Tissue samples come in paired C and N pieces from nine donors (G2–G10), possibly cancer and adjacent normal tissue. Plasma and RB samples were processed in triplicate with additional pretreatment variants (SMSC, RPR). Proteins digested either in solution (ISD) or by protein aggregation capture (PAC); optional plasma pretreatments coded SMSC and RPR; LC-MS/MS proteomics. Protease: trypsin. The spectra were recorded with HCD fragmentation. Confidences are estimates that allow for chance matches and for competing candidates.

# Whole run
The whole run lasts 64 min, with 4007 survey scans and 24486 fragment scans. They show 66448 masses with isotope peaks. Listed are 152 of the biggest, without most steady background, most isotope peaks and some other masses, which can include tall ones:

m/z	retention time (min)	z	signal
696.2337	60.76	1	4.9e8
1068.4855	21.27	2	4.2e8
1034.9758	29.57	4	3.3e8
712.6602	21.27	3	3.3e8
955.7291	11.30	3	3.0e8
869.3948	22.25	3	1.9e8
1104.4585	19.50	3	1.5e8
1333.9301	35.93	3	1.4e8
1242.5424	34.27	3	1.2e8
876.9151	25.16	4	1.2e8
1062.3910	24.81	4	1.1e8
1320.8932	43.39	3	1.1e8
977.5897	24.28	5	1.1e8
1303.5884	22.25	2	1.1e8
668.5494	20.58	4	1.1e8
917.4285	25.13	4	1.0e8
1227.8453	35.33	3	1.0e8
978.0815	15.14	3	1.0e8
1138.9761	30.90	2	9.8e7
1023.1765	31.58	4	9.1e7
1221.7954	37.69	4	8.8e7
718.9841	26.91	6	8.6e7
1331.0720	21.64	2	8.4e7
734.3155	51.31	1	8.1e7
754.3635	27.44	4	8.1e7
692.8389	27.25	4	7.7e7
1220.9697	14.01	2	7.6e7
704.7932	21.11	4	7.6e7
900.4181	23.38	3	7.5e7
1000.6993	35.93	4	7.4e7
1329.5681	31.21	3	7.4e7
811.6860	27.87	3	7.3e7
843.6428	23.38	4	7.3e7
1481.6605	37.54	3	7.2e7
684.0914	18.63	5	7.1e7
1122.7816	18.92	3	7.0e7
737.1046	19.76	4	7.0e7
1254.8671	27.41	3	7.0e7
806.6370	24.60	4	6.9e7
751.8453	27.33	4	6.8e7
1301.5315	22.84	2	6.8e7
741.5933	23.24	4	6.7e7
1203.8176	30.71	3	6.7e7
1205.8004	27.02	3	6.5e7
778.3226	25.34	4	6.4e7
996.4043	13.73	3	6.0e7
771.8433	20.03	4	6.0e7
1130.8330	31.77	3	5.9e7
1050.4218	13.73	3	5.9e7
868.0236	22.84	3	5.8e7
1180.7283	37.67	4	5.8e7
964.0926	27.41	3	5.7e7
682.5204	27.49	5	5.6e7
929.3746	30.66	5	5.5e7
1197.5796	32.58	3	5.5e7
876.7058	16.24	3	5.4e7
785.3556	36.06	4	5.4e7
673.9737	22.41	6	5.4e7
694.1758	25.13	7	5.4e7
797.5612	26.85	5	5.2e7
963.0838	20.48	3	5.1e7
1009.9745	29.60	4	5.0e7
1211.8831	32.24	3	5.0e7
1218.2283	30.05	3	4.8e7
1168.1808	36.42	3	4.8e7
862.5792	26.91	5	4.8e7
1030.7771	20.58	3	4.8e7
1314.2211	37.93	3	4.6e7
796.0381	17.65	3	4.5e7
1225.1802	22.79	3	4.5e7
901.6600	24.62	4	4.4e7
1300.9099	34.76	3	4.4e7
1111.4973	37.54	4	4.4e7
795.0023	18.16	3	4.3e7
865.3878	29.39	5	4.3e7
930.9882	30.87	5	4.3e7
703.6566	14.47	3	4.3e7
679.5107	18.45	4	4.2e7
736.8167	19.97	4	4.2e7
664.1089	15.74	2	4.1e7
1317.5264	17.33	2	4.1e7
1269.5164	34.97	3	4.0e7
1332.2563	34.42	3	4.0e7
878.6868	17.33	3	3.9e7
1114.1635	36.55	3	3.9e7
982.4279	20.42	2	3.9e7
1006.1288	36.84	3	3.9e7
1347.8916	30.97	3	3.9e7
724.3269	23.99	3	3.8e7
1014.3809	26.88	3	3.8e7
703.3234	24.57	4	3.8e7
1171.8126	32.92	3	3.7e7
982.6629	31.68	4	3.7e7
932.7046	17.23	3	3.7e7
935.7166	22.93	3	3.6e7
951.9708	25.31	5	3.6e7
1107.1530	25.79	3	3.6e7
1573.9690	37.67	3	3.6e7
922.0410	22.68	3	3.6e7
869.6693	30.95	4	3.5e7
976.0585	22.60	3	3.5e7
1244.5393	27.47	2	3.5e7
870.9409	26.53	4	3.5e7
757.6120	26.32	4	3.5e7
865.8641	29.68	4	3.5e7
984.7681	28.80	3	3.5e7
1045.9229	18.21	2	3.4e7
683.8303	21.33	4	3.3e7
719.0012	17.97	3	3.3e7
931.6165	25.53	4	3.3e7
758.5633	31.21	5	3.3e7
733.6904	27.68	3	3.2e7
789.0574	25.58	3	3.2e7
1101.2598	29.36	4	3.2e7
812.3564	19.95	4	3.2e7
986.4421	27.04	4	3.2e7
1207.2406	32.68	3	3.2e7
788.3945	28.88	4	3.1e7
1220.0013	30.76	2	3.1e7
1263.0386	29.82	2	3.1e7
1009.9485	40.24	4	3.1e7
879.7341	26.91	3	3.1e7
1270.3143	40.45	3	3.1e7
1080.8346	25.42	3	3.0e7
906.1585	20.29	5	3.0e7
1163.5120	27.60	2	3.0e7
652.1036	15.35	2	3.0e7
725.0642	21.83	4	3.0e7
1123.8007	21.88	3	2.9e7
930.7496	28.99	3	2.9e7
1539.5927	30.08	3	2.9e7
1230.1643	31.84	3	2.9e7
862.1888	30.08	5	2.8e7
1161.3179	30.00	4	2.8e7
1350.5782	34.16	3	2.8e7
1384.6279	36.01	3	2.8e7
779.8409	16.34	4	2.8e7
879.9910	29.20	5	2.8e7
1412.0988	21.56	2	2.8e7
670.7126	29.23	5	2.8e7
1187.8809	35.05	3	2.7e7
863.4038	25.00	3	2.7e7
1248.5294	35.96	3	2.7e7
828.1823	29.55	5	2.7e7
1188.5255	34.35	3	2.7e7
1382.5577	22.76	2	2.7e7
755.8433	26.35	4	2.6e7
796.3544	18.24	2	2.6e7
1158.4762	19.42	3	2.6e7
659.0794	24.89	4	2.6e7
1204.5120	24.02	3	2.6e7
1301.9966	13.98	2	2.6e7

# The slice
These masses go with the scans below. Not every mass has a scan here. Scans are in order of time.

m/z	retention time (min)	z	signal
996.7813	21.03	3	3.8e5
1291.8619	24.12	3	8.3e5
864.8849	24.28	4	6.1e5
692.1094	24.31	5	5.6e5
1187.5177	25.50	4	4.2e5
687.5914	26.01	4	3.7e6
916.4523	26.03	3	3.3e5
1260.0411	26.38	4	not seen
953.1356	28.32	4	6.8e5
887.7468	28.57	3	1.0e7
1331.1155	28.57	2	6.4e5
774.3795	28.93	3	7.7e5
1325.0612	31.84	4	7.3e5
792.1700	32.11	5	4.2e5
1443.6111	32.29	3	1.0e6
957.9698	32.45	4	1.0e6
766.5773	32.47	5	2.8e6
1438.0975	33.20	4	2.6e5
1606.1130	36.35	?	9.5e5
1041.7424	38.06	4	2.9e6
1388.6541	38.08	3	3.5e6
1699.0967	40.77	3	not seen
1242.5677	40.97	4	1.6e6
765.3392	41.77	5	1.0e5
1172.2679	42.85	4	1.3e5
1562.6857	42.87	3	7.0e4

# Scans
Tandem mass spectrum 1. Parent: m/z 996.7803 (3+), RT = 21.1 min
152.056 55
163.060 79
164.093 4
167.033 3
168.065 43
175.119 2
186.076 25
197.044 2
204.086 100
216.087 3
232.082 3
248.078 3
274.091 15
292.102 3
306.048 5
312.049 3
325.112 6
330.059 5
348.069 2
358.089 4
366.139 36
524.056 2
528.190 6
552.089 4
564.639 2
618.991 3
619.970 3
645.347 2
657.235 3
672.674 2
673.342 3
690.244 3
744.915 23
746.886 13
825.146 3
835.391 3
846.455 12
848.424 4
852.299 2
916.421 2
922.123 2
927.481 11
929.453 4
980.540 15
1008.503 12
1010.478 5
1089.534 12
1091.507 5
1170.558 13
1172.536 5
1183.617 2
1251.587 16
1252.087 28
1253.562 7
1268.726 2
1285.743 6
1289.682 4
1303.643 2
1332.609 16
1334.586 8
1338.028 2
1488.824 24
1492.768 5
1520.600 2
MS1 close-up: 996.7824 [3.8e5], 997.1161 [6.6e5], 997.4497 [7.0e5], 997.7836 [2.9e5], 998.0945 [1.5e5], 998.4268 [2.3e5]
Possible identities: unidentified

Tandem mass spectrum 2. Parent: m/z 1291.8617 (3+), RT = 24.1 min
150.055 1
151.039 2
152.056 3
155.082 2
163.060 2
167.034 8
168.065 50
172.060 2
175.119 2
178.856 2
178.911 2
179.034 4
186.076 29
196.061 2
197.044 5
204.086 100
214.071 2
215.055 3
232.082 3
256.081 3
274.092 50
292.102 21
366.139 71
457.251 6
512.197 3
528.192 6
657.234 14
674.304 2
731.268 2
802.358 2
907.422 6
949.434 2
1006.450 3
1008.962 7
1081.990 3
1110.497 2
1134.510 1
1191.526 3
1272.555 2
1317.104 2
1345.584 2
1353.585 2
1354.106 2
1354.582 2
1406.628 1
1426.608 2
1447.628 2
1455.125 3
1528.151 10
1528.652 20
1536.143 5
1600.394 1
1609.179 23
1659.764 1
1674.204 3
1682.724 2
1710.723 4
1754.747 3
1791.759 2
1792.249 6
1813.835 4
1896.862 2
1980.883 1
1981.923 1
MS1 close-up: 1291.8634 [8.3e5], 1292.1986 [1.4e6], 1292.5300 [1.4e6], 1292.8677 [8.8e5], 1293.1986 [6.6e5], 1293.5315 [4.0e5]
Possible identities:
1. GPPGVN[Glycan:HexNAc4Hex5Fuc1NeuAc1]GTQGFQGC[Carbamidomethyl]PGQR, 90%
What each peak is: b2 155.082, oxonium HexNAc-2H2O 168.065, y1 175.119, oxonium HexNAc-H2O 186.076, oxonium HexNAc 204.086, oxonium NeuAc-H2O 274.092, oxonium NeuAc 292.102, oxonium HexHexNAc 366.139, y4 457.251, oxonium HexHexNAcFuc 512.197, oxonium Hex2HexNAc 528.192, oxonium HexHexNAcNeuAc 657.234, y6 674.304, y7 802.358, Y0^2 907.422, y8 949.434, y9 1006.450, Y1^2 1008.962, Y1+Fuc^2 1081.990, Y2^2 1110.497, y10 1134.510, Y3^2 1191.526, Y4^2 1272.555, Y5^2 1353.585, y13 1406.628, y16 1659.764, Y0 1813.835

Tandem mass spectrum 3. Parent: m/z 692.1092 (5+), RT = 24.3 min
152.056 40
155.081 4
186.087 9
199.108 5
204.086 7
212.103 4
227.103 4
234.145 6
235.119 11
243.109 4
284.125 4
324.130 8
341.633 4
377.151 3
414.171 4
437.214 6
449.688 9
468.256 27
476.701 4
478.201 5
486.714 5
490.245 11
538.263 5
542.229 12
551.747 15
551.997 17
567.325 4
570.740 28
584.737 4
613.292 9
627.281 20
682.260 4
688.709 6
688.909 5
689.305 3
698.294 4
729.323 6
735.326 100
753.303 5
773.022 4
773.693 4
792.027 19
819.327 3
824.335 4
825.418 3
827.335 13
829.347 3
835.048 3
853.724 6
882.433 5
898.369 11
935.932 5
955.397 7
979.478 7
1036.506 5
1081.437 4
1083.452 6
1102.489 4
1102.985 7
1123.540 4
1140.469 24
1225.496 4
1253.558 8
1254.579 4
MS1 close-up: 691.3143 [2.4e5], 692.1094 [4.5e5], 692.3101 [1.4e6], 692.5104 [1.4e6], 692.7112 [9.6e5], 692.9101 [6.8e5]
Possible identities:
1. DAHLTC[Carbamidomethyl]EAGQGIPEGTC[Carbamidomethyl]HAAQESGPGEEVPHSK, 99%
What each peak is: internal GP 155.081, internal GQ 186.087, internal PE-28 199.108, internal GPG 212.103, internal PE 227.103, y2 234.145, internal PH 235.119, internal GQG 243.109, internal PEG 284.125, b3 324.130, b7^2 414.171, b4 437.214, b8^2 449.688, y4 468.256, b9^2 478.201, y9^2 490.245, b5 538.263, b10^2 542.229, y5 567.325, b11^2 570.740, b12^2 627.281, internal PEGTC[Carbamidomethyl]H 682.260, p-17^5 688.709, p-17^5 iso1 688.909, b6 698.294, y21^3 735.326, y22^3 773.022, y23^3 792.027, y7 825.418, b7 827.335, y25^3 853.724, y8 882.433, b8 898.369, b9 955.397, y9 979.478, y10 1036.506, b10 1083.452, y21^2 1102.489, b21^2 1102.985, y11 1123.540, b11 1140.469, b12 1253.558

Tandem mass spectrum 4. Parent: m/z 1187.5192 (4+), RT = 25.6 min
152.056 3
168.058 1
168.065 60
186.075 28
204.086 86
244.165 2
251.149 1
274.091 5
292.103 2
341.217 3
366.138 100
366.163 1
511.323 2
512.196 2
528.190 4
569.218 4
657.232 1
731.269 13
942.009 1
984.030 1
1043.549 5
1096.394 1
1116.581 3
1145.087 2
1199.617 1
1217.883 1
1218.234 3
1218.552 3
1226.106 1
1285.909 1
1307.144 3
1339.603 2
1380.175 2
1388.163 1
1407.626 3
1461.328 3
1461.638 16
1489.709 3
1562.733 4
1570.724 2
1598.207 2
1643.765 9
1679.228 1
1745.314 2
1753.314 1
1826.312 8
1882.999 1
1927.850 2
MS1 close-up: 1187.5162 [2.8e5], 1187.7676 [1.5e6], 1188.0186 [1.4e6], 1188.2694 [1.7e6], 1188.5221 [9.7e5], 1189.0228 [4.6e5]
Possible identities: unassigned

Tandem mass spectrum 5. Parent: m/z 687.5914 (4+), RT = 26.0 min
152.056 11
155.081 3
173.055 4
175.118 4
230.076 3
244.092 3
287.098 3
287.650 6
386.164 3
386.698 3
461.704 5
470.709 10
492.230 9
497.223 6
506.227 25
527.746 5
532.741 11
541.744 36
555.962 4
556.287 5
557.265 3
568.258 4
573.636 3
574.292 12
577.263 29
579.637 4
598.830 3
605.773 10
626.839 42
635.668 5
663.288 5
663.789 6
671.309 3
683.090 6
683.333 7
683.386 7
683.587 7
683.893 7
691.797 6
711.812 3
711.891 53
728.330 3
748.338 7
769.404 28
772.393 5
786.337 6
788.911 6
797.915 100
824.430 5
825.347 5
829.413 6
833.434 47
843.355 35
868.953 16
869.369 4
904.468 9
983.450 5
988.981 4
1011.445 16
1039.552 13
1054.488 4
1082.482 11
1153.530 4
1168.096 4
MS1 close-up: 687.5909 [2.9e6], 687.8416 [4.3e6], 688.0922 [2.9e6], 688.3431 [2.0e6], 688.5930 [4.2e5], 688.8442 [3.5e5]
Possible identities:
1. DGGGVRDEGPAAAGDGLGRPLGPTPSQSR, 99%
What each peak is: internal GP 155.081, b2 173.055, y1 175.118, b3 230.076, internal AGD 244.092, b4 287.098, y5^2 287.650, b5 386.164, y7^2 386.698, b10-18^2 461.704, b10^2 470.709, b11-18^2 497.223, b11^2 506.227, b12-18^2 532.741, b12^2 541.744, y17^3 555.962, y5-18 556.287, y5-17 557.265, b13-18^2 568.258, y5 574.292, b13^2 577.263, y18^3 579.637, b14^2 605.773, y12^2 626.839, y20^3 635.668, b15^2 663.288, b15^2 iso1 663.789, p-18^4 683.090, p-17^4 683.333, y13^2 683.386, p-17^4 iso1 683.587, y13^2 iso1 683.893, b16^2 691.797, y14^2 711.891, b17^2 748.338, y15^2 769.404, y7 772.393, b8 786.337, y16-18^2 788.911, y16^2 797.915, y17-18^2 824.430, b9-18 825.347, y8 829.413, y17^2 833.434, b9 843.355, y18^2 868.953, y19^2 904.468, a11 983.450, b11 1011.445, y10 1039.552, a12 1054.488, b12 1082.482

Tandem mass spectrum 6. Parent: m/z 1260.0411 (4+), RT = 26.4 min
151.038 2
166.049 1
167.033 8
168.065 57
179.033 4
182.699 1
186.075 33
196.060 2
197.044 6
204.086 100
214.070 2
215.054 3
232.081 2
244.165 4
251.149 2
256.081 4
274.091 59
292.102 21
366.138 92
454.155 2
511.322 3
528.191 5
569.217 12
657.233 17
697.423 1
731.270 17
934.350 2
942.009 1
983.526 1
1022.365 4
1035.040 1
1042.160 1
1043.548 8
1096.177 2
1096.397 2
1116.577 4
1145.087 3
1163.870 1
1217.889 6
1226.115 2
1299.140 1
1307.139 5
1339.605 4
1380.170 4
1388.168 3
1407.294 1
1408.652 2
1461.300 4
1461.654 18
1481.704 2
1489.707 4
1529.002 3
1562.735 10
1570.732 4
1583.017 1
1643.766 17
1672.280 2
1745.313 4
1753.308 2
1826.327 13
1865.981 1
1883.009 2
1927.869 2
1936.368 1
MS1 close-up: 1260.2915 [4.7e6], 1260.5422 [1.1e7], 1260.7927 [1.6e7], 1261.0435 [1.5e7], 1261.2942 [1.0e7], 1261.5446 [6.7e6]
Possible identities:
1. LHINHNNLTESVGPLPK carrying about 3153 Da of N-glycan of unsettled composition, taking the precursor as the M+1 isotope peak, 90%
What each peak is: oxonium HexNAc-2H2O 168.065, oxonium HexNAc-H2O 186.075, oxonium HexNAc 204.086, y2 244.165, b2 251.149, oxonium NeuAc-H2O 274.091, oxonium NeuAc 292.102, oxonium HexHexNAc 366.138, y5 511.322, oxonium Hex2HexNAc 528.191, oxonium HexHexNAcNeuAc 657.233, y7 697.423, Y0^2 942.009, Y1^2 1043.548, Y1+Fuc^2 1116.577, Y2^2 1145.087, Y3^2 1226.115, Y4^2 1307.139, Y5^2 1388.168, Y0 1883.009

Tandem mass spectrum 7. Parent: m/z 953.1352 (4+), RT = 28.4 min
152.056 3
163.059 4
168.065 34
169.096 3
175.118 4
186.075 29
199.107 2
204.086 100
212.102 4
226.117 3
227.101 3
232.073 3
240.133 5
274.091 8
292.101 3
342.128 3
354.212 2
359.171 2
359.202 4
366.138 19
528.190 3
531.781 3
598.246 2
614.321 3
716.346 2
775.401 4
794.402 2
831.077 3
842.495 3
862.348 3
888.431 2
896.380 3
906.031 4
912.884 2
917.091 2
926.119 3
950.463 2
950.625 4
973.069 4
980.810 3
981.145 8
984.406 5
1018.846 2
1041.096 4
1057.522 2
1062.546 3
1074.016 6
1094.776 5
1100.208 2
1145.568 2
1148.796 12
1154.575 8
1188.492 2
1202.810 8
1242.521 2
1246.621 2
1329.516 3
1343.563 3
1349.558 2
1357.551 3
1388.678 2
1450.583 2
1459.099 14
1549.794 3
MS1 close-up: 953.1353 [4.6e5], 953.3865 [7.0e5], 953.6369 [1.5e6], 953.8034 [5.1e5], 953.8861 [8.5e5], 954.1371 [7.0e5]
Possible identities:
1. C[Carbamidomethyl]APNFWNLTSGHGC[Carbamidomethyl]QPC[Carbamidomethyl]AC[Carbamidomethyl]HPSR plus an N-glycan near 1095 Da; its composition is open, 90%
What each peak is: oxonium HexNAc-2H2O 168.065, internal AP 169.096, y1 175.118, oxonium HexNAc-H2O 186.075, oxonium HexNAc 204.086, internal PN 212.102, internal QP 226.117, b2 232.073, internal PNF 359.171, y3 359.202, oxonium HexHexNAc 366.138, oxonium Hex2HexNAc 528.190, y16^2 912.884, Y1^3 973.069, y8 984.406, Y3^3 1094.776, Y4^3 1148.796, Y5^3 1202.810, y11 1329.516, Y0^2 1357.551, Y1^2 1459.099

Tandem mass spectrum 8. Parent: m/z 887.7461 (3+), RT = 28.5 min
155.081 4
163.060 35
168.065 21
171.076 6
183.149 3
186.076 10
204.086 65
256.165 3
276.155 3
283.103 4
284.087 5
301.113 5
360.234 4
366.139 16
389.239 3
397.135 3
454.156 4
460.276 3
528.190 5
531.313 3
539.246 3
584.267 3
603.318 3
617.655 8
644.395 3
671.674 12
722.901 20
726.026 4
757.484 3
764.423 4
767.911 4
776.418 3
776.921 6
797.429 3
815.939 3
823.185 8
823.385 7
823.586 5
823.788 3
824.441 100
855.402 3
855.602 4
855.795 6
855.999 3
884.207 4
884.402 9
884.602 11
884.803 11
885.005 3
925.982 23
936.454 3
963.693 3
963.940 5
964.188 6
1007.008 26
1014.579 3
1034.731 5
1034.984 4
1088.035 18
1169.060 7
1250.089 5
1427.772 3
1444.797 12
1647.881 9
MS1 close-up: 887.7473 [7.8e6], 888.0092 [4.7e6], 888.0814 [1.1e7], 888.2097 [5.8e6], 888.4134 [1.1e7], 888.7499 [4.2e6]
Possible identities:
1. N[Glycan:HexNAc2Hex5]STKQEILAALEK, 90%
What each peak is: oxonium HexNAc-2H2O 168.065, oxonium HexNAc-H2O 186.076, oxonium HexNAc 204.086, internal LAA 256.165, y2 276.155, oxonium HexHexNAc 366.139, y3 389.239, y4 460.276, oxonium Hex2HexNAc 528.190, y5 531.313, Y2^3 617.655, y6 644.395, Y3^3 671.674, Y0^2 722.901, y7 757.484, Y1^2 824.441, Y2^2 925.982, Y3^2 1007.008, y9 1014.579, Y4^2 1088.035, Y5^2 1169.060, Y0 1444.797, Y1 1647.881

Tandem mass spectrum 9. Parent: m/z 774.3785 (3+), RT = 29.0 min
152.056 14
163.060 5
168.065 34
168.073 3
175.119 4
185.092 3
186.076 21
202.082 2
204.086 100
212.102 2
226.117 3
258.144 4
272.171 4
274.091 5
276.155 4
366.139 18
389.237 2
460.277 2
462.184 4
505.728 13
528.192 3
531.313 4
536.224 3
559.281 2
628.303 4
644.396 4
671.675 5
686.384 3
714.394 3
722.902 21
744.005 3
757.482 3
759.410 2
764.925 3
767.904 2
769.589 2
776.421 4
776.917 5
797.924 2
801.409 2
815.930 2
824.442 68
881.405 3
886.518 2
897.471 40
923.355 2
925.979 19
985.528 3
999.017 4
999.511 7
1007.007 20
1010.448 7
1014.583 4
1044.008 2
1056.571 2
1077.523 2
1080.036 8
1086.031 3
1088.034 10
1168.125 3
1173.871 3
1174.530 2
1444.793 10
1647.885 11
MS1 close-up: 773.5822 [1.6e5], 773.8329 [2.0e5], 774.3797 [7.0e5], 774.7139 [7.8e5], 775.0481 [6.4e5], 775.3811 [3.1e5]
Possible identities:
1. NSTKQEILAALEK carrying about 876 Da of N-glycan of unsettled composition, 90%
What each peak is: oxonium HexNAc-2H2O 168.065, oxonium HexNAc-H2O 186.076, b2 202.082, oxonium HexNAc 204.086, y2-18 258.144, y2 276.155, oxonium HexHexNAc 366.139, y3 389.237, y4 460.277, oxonium Hex2HexNAc 528.192, y5 531.313, b5 559.281, y6 644.396, Y3^3 671.675, Y0^2 722.902, y7 757.482, b7 801.409, Y1^2 824.442, y8 886.518, b8-17 897.471, Y2^2 925.979, b9 985.528, Y2+Fuc^2 999.017, Y2+Fuc^2 iso1 999.511, Y3^2 1007.007, y9 1014.583, b10 1056.571, Y4^2 1088.034, Y0 1444.793, Y1 1647.885

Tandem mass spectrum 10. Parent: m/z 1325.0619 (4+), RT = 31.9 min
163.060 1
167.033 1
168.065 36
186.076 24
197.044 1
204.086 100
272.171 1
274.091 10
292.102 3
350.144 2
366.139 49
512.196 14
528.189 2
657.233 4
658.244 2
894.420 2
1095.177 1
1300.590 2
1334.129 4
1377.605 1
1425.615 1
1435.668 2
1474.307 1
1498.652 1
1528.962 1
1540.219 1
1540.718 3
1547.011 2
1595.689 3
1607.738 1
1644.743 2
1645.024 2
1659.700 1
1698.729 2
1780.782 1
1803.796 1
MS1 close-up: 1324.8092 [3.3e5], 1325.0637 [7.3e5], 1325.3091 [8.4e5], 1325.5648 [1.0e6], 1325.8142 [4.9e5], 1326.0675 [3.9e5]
Possible identities: unknown

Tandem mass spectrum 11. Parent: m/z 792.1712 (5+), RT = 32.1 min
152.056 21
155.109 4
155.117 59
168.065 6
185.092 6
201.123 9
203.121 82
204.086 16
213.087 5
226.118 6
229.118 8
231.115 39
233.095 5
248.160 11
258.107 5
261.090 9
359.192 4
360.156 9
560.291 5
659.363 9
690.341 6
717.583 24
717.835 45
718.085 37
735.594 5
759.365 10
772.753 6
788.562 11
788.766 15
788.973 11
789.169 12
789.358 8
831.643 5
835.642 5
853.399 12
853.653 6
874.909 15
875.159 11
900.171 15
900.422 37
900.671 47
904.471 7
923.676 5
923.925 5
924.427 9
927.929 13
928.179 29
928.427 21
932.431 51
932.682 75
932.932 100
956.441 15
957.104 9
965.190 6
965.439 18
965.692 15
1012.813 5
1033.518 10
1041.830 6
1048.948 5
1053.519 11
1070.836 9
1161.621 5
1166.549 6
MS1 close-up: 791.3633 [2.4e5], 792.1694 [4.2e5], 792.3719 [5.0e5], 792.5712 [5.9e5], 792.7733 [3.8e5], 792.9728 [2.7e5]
Possible identities:
1. VMETSAQSSGDHQEQHVSVQEMQELKETLNQAETK, 90%
What each peak is: a2 203.121, b2 231.115, y2 248.160, y3-18 359.192, b3 360.156, y6 690.341, p-18^5 788.562, p-17^5 788.766, p-17^5 iso1 788.973, p-17^5 iso2 789.169, y8 904.471, y26^3 1012.813, y9 1033.518, y27^3 1041.830, y18^2 1053.519, y28^3 1070.836

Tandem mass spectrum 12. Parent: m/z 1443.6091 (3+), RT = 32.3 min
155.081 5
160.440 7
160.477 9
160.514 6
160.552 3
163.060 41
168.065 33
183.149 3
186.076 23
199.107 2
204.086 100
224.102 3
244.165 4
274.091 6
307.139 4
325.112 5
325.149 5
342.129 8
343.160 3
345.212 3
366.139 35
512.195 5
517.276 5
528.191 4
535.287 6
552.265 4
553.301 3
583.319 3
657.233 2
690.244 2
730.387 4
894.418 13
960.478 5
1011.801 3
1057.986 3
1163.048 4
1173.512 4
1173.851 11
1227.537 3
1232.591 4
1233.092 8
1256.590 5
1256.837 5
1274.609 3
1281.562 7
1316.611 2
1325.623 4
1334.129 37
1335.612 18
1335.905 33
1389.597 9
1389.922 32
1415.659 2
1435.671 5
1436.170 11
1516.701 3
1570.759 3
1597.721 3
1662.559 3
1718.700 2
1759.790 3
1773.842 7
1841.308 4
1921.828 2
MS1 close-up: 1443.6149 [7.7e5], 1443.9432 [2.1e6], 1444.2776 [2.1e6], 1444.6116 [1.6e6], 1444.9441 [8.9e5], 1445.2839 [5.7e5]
Possible identities:
1. GPSTPLPEDPNWNVTEFHTTPK plus an N-glycan near 1865 Da; its composition is open, 90%
What each peak is: b2 155.081, oxonium HexNAc-2H2O 168.065, oxonium HexNAc-H2O 186.076, internal TP 199.107, oxonium HexNAc 204.086, b3-18 224.102, y2 244.165, b4-18 325.149, internal PED 342.129, b4 343.160, y3 345.212, oxonium HexHexNAc 366.139, oxonium Hex2HexNAc 528.191, b6-18 535.287, internal PLPED 552.265, b6 553.301, y5 583.319, y6 730.387, b9 894.418, y8 960.478, Y0^2 1232.591, Y0^2 iso1 1233.092, Y1^2 1334.129, Y2^2 1435.671, Y2^2 iso1 1436.170, Y3^2 1516.701, y13 1570.759, Y4^2 1597.721

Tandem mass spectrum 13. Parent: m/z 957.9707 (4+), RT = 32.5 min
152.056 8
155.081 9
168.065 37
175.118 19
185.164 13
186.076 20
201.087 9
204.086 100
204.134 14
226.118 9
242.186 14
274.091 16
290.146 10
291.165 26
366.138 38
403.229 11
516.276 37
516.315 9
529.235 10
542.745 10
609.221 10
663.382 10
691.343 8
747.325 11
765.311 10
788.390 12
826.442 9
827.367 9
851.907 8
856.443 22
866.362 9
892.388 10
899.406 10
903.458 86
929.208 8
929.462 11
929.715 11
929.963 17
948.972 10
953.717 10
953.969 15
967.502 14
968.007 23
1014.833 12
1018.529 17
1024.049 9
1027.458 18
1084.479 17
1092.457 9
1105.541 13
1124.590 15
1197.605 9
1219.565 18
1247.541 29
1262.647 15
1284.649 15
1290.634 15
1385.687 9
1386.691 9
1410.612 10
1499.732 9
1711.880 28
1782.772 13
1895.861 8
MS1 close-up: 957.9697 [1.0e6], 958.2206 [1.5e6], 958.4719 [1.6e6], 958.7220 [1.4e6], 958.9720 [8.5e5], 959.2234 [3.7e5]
Possible identities:
1. DAGERPC[Carbamidomethyl]LQGYYTAAELKPVLDRPPQDSNAPGASGK, 90%
What each peak is: y2 204.134, internal APG 226.118, y3 291.165, y6 516.276, b5 529.235, b10^2 542.745, y14^2 691.343, b13-18^2 747.325, y9 788.390, b15^2 827.367, b8 899.406, y18^2 903.458, y35^4 929.208, y35^4 iso1 929.462, y35^4 iso2 929.715, y35^4 iso3 929.963, p-17^4 953.717, p-17^4 iso1 953.969, y19^2 967.502, y19^2 iso1 968.007, y20^2 1024.049, b9 1027.458, b10 1084.479, b11 1247.541, b12 1410.612, b16 1782.772, b17 1895.861

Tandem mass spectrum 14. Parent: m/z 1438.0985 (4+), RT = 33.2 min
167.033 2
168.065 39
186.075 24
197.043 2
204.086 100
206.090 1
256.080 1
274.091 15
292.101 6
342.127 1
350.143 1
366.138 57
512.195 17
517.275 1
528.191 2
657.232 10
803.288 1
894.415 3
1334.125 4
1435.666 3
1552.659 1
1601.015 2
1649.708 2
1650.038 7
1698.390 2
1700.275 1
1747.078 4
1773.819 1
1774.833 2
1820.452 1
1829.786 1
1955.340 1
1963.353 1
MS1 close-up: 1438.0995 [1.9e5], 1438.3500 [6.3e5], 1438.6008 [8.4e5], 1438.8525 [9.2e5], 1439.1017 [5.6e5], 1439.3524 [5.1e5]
Possible identities: unknown

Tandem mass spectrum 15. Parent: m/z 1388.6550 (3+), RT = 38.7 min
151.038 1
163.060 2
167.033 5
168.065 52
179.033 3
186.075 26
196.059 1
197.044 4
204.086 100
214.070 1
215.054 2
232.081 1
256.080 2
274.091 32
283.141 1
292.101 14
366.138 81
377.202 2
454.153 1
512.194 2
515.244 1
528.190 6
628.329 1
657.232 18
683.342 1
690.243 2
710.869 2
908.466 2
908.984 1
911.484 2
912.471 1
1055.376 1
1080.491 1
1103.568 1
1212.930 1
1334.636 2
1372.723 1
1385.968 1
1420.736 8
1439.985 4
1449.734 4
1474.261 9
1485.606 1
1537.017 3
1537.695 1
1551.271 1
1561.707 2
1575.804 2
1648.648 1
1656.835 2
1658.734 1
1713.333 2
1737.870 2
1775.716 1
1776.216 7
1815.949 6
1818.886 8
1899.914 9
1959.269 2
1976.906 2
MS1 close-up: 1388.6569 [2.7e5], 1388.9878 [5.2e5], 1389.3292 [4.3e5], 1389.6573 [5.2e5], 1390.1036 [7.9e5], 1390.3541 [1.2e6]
Possible identities:
1. IADTNITSIPQGLPPSLTELHLDGNK, glycosylated (about 1420 Da of glycan, composition uncertain), 90%
What each peak is: oxonium HexNAc-2H2O 168.065, oxonium HexNAc-H2O 186.075, oxonium HexNAc 204.086, internal PQG 283.141, oxonium HexHexNAc 366.138, b5 515.244, oxonium Hex2HexNAc 528.190, b6 628.329, y6 683.342, y13^2 710.869, y17^2 908.466, b9-18 911.484, b9-17 912.471, Y5^3 1212.930, Y0^2 1372.723, y13 1420.736, Y1^2 1474.261, Y2^2 1575.804, Y3^2 1656.835, Y4^2 1737.870, y17 1815.949, Y5^2 1818.886

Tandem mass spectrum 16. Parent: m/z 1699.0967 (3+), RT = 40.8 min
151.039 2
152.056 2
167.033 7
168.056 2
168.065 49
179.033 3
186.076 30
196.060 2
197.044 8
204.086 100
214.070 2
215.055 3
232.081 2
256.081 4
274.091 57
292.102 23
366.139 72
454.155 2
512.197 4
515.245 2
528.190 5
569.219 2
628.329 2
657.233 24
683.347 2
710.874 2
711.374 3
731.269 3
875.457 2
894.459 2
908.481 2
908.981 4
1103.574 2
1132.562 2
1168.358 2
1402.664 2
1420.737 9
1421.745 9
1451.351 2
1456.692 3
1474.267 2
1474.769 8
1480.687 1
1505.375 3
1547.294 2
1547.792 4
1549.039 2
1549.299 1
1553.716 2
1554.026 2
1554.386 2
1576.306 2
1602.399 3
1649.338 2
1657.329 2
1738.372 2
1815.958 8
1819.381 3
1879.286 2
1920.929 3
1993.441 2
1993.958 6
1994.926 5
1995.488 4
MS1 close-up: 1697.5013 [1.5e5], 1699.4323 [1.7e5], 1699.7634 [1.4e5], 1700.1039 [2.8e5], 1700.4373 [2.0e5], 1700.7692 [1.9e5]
Possible identities:
1. IADTN[Glycan:HexNAc4Hex5Fuc1NeuAc2]ITSIPQGLPPSLTELHLDGNK, 90%
What each peak is: oxonium HexNAc-2H2O 168.065, oxonium HexNAc-H2O 186.076, oxonium HexNAc 204.086, oxonium NeuAc-H2O 274.091, oxonium NeuAc 292.102, oxonium HexHexNAc 366.139, oxonium HexHexNAcFuc 512.197, b5 515.245, oxonium Hex2HexNAc 528.190, b6 628.329, oxonium HexHexNAcNeuAc 657.233, y6 683.347, y13^2 710.874, y17^2 908.481, y13 1420.737, y13 iso1 1421.745, Y1^2 1474.267, Y1^2 iso1 1474.769, Y1+Fuc^2 1547.294, Y1+Fuc^2 iso1 1547.792, y17 1815.958

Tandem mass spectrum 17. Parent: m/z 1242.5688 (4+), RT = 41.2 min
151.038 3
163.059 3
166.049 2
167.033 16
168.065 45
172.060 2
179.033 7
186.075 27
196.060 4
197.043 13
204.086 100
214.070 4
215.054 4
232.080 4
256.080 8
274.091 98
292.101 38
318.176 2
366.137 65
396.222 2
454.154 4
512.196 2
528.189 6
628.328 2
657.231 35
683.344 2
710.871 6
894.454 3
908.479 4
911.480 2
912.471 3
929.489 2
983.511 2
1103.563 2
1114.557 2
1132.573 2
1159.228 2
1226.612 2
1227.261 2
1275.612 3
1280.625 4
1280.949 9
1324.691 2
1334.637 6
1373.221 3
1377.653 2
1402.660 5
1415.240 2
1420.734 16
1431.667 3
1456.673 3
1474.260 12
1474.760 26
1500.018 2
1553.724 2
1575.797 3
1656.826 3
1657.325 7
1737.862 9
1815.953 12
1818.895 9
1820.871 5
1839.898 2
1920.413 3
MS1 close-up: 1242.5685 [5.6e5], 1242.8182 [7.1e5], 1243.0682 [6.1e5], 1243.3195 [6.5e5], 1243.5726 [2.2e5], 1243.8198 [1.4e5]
Possible identities:
1. IADTN[Glycan:HexNAc4Hex6Fuc1NeuAc1]ITSIPQGLPPSLTELHLDGNK as its M+1 isotope, 90%
What each peak is: oxonium HexNAc-2H2O 168.065, oxonium HexNAc-H2O 186.075, oxonium HexNAc 204.086, oxonium NeuAc-H2O 274.091, oxonium NeuAc 292.101, y3 318.176, oxonium HexHexNAc 366.137, internal IPQG 396.222, oxonium HexHexNAcFuc 512.196, oxonium Hex2HexNAc 528.189, b6 628.328, oxonium HexHexNAcNeuAc 657.231, y6 683.344, y13^2 710.871, y17^2 908.479, b9-18 911.480, b9-17 912.471, b9 929.489, y13 1420.734, Y1^2 1474.260, Y1^2 iso1 1474.760, Y2^2 1575.797, Y3^2 1656.826, Y3^2 iso1 1657.325, Y4^2 1737.862, y17 1815.953

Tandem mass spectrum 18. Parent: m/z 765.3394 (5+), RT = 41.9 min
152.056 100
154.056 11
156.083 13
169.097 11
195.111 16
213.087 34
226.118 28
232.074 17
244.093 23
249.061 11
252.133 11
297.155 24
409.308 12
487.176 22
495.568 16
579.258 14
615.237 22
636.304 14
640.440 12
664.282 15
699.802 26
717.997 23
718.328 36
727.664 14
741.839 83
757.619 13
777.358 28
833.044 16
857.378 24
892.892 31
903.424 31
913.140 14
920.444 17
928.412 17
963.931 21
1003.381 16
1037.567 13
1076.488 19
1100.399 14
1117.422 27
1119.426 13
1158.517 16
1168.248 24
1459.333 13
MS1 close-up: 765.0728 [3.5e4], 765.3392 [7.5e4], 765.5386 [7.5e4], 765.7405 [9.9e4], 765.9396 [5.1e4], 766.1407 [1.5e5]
Possible identities:
1. GDQDAGAC[Carbamidomethyl]EVNPLAC[Carbamidomethyl]LPQAAAC[Carbamidomethyl]APDLPAFSHGGFSHN, 90%
What each peak is: internal DAG 244.093, internal PQA 297.155, b5 487.176, y11^2 579.258, b7 615.237, y21^3 717.997, y21^3 iso1 718.328, y14^2 741.839, y15^2 777.358, y16^2 857.378, y17^2 892.892, y18^2 928.412, y19^2 963.931, b10 1003.381, y21^2 1076.488, b11-17 1100.399, b11 1117.422

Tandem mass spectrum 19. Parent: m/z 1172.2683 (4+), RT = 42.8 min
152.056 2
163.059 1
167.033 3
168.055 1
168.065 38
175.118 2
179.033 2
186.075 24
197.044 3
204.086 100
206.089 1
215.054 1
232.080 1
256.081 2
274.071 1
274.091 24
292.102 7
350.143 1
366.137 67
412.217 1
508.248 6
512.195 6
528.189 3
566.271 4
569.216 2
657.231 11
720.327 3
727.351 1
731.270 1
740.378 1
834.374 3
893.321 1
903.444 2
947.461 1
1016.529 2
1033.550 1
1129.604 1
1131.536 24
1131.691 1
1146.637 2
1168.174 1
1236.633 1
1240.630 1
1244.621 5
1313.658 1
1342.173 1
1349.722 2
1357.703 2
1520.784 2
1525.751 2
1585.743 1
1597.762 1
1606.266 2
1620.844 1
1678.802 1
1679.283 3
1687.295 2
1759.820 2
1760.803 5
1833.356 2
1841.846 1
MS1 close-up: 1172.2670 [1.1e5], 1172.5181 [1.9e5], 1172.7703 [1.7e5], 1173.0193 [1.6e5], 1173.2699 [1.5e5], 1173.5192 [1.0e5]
Possible identities:
1. LLNTTDVYLLPSLNPDGFER plus an N-glycan near 2409 Da; its composition is open, 90%
What each peak is: oxonium HexNAc-2H2O 168.065, y1 175.118, oxonium HexNAc-H2O 186.075, oxonium HexNAc 204.086, oxonium NeuAc-H2O 274.091, oxonium NeuAc 292.102, oxonium HexHexNAc 366.137, internal PSLN 412.217, y4 508.248, oxonium HexHexNAcFuc 512.195, oxonium Hex2HexNAc 528.189, y10^2 566.271, oxonium HexHexNAcNeuAc 657.231, y6 720.327, b7-17 740.378, y7 834.374, b8-17 903.444, y8 947.461, b9-17 1016.529, b9 1033.550, b10-17 1129.604, y10 1131.536, b10 1146.637, Y1^2 1240.630, y11 1244.621, Y1+Fuc^2 1313.658, Y2^2 1342.173, y12 1357.703

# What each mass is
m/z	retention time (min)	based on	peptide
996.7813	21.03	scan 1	unknown
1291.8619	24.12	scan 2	GPPGVN[Glycan:HexNAc4Hex5Fuc1NeuAc1]GTQGFQGC[Carbamidomethyl]PGQR
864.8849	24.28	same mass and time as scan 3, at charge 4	DAHLTC[Carbamidomethyl]EAGQGIPEGTC[Carbamidomethyl]HAAQESGPGEEVPHSK
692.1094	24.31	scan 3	DAHLTC[Carbamidomethyl]EAGQGIPEGTC[Carbamidomethyl]HAAQESGPGEEVPHSK
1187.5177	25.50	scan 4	unknown
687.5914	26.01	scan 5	DGGGVRDEGPAAAGDGLGRPLGPTPSQSR
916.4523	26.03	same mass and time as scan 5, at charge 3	DGGGVRDEGPAAAGDGLGRPLGPTPSQSR
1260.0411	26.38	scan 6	LHINHNNLTESVGPLPK with an N-glycan of about 3153 Da, composition not settled, taking the precursor as the M+1 isotope peak
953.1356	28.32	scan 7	C[Carbamidomethyl]APNFWNLTSGHGC[Carbamidomethyl]QPC[Carbamidomethyl]AC[Carbamidomethyl]HPSR plus an N-glycan near 1095 Da; its composition is open
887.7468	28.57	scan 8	N[Glycan:HexNAc2Hex5]STKQEILAALEK
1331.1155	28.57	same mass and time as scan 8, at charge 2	N[Glycan:HexNAc2Hex5]STKQEILAALEK
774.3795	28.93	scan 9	NSTKQEILAALEK carrying about 876 Da of N-glycan of unsettled composition
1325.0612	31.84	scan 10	unknown
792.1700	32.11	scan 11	VMETSAQSSGDHQEQHVSVQEMQELKETLNQAETK
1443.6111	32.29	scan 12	GPSTPLPEDPNWNVTEFHTTPK plus an N-glycan near 1865 Da; its composition is open
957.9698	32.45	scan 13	DAGERPC[Carbamidomethyl]LQGYYTAAELKPVLDRPPQDSNAPGASGK
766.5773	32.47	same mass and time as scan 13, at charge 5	DAGERPC[Carbamidomethyl]LQGYYTAAELKPVLDRPPQDSNAPGASGK
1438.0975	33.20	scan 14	unknown
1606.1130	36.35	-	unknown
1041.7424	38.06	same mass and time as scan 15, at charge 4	IADTNITSIPQGLPPSLTELHLDGNK, glycosylated (about 1420 Da of glycan, composition uncertain)
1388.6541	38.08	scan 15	IADTNITSIPQGLPPSLTELHLDGNK carrying about 1420 Da of N-glycan of unsettled composition
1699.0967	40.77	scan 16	IADTN[Glycan:HexNAc4Hex5Fuc1NeuAc2]ITSIPQGLPPSLTELHLDGNK
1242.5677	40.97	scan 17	IADTN[Glycan:HexNAc4Hex6Fuc1NeuAc1]ITSIPQGLPPSLTELHLDGNK as its M+1 isotope
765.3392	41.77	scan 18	GDQDAGAC[Carbamidomethyl]EVNPLAC[Carbamidomethyl]LPQAAAC[Carbamidomethyl]APDLPAFSHGGFSHN
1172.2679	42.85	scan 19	LLNTTDVYLLPSLNPDGFER, glycosylated (about 2409 Da of glycan, composition uncertain)
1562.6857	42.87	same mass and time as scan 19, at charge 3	LLNTTDVYLLPSLNPDGFER with an N-glycan of about 2409 Da, composition not settled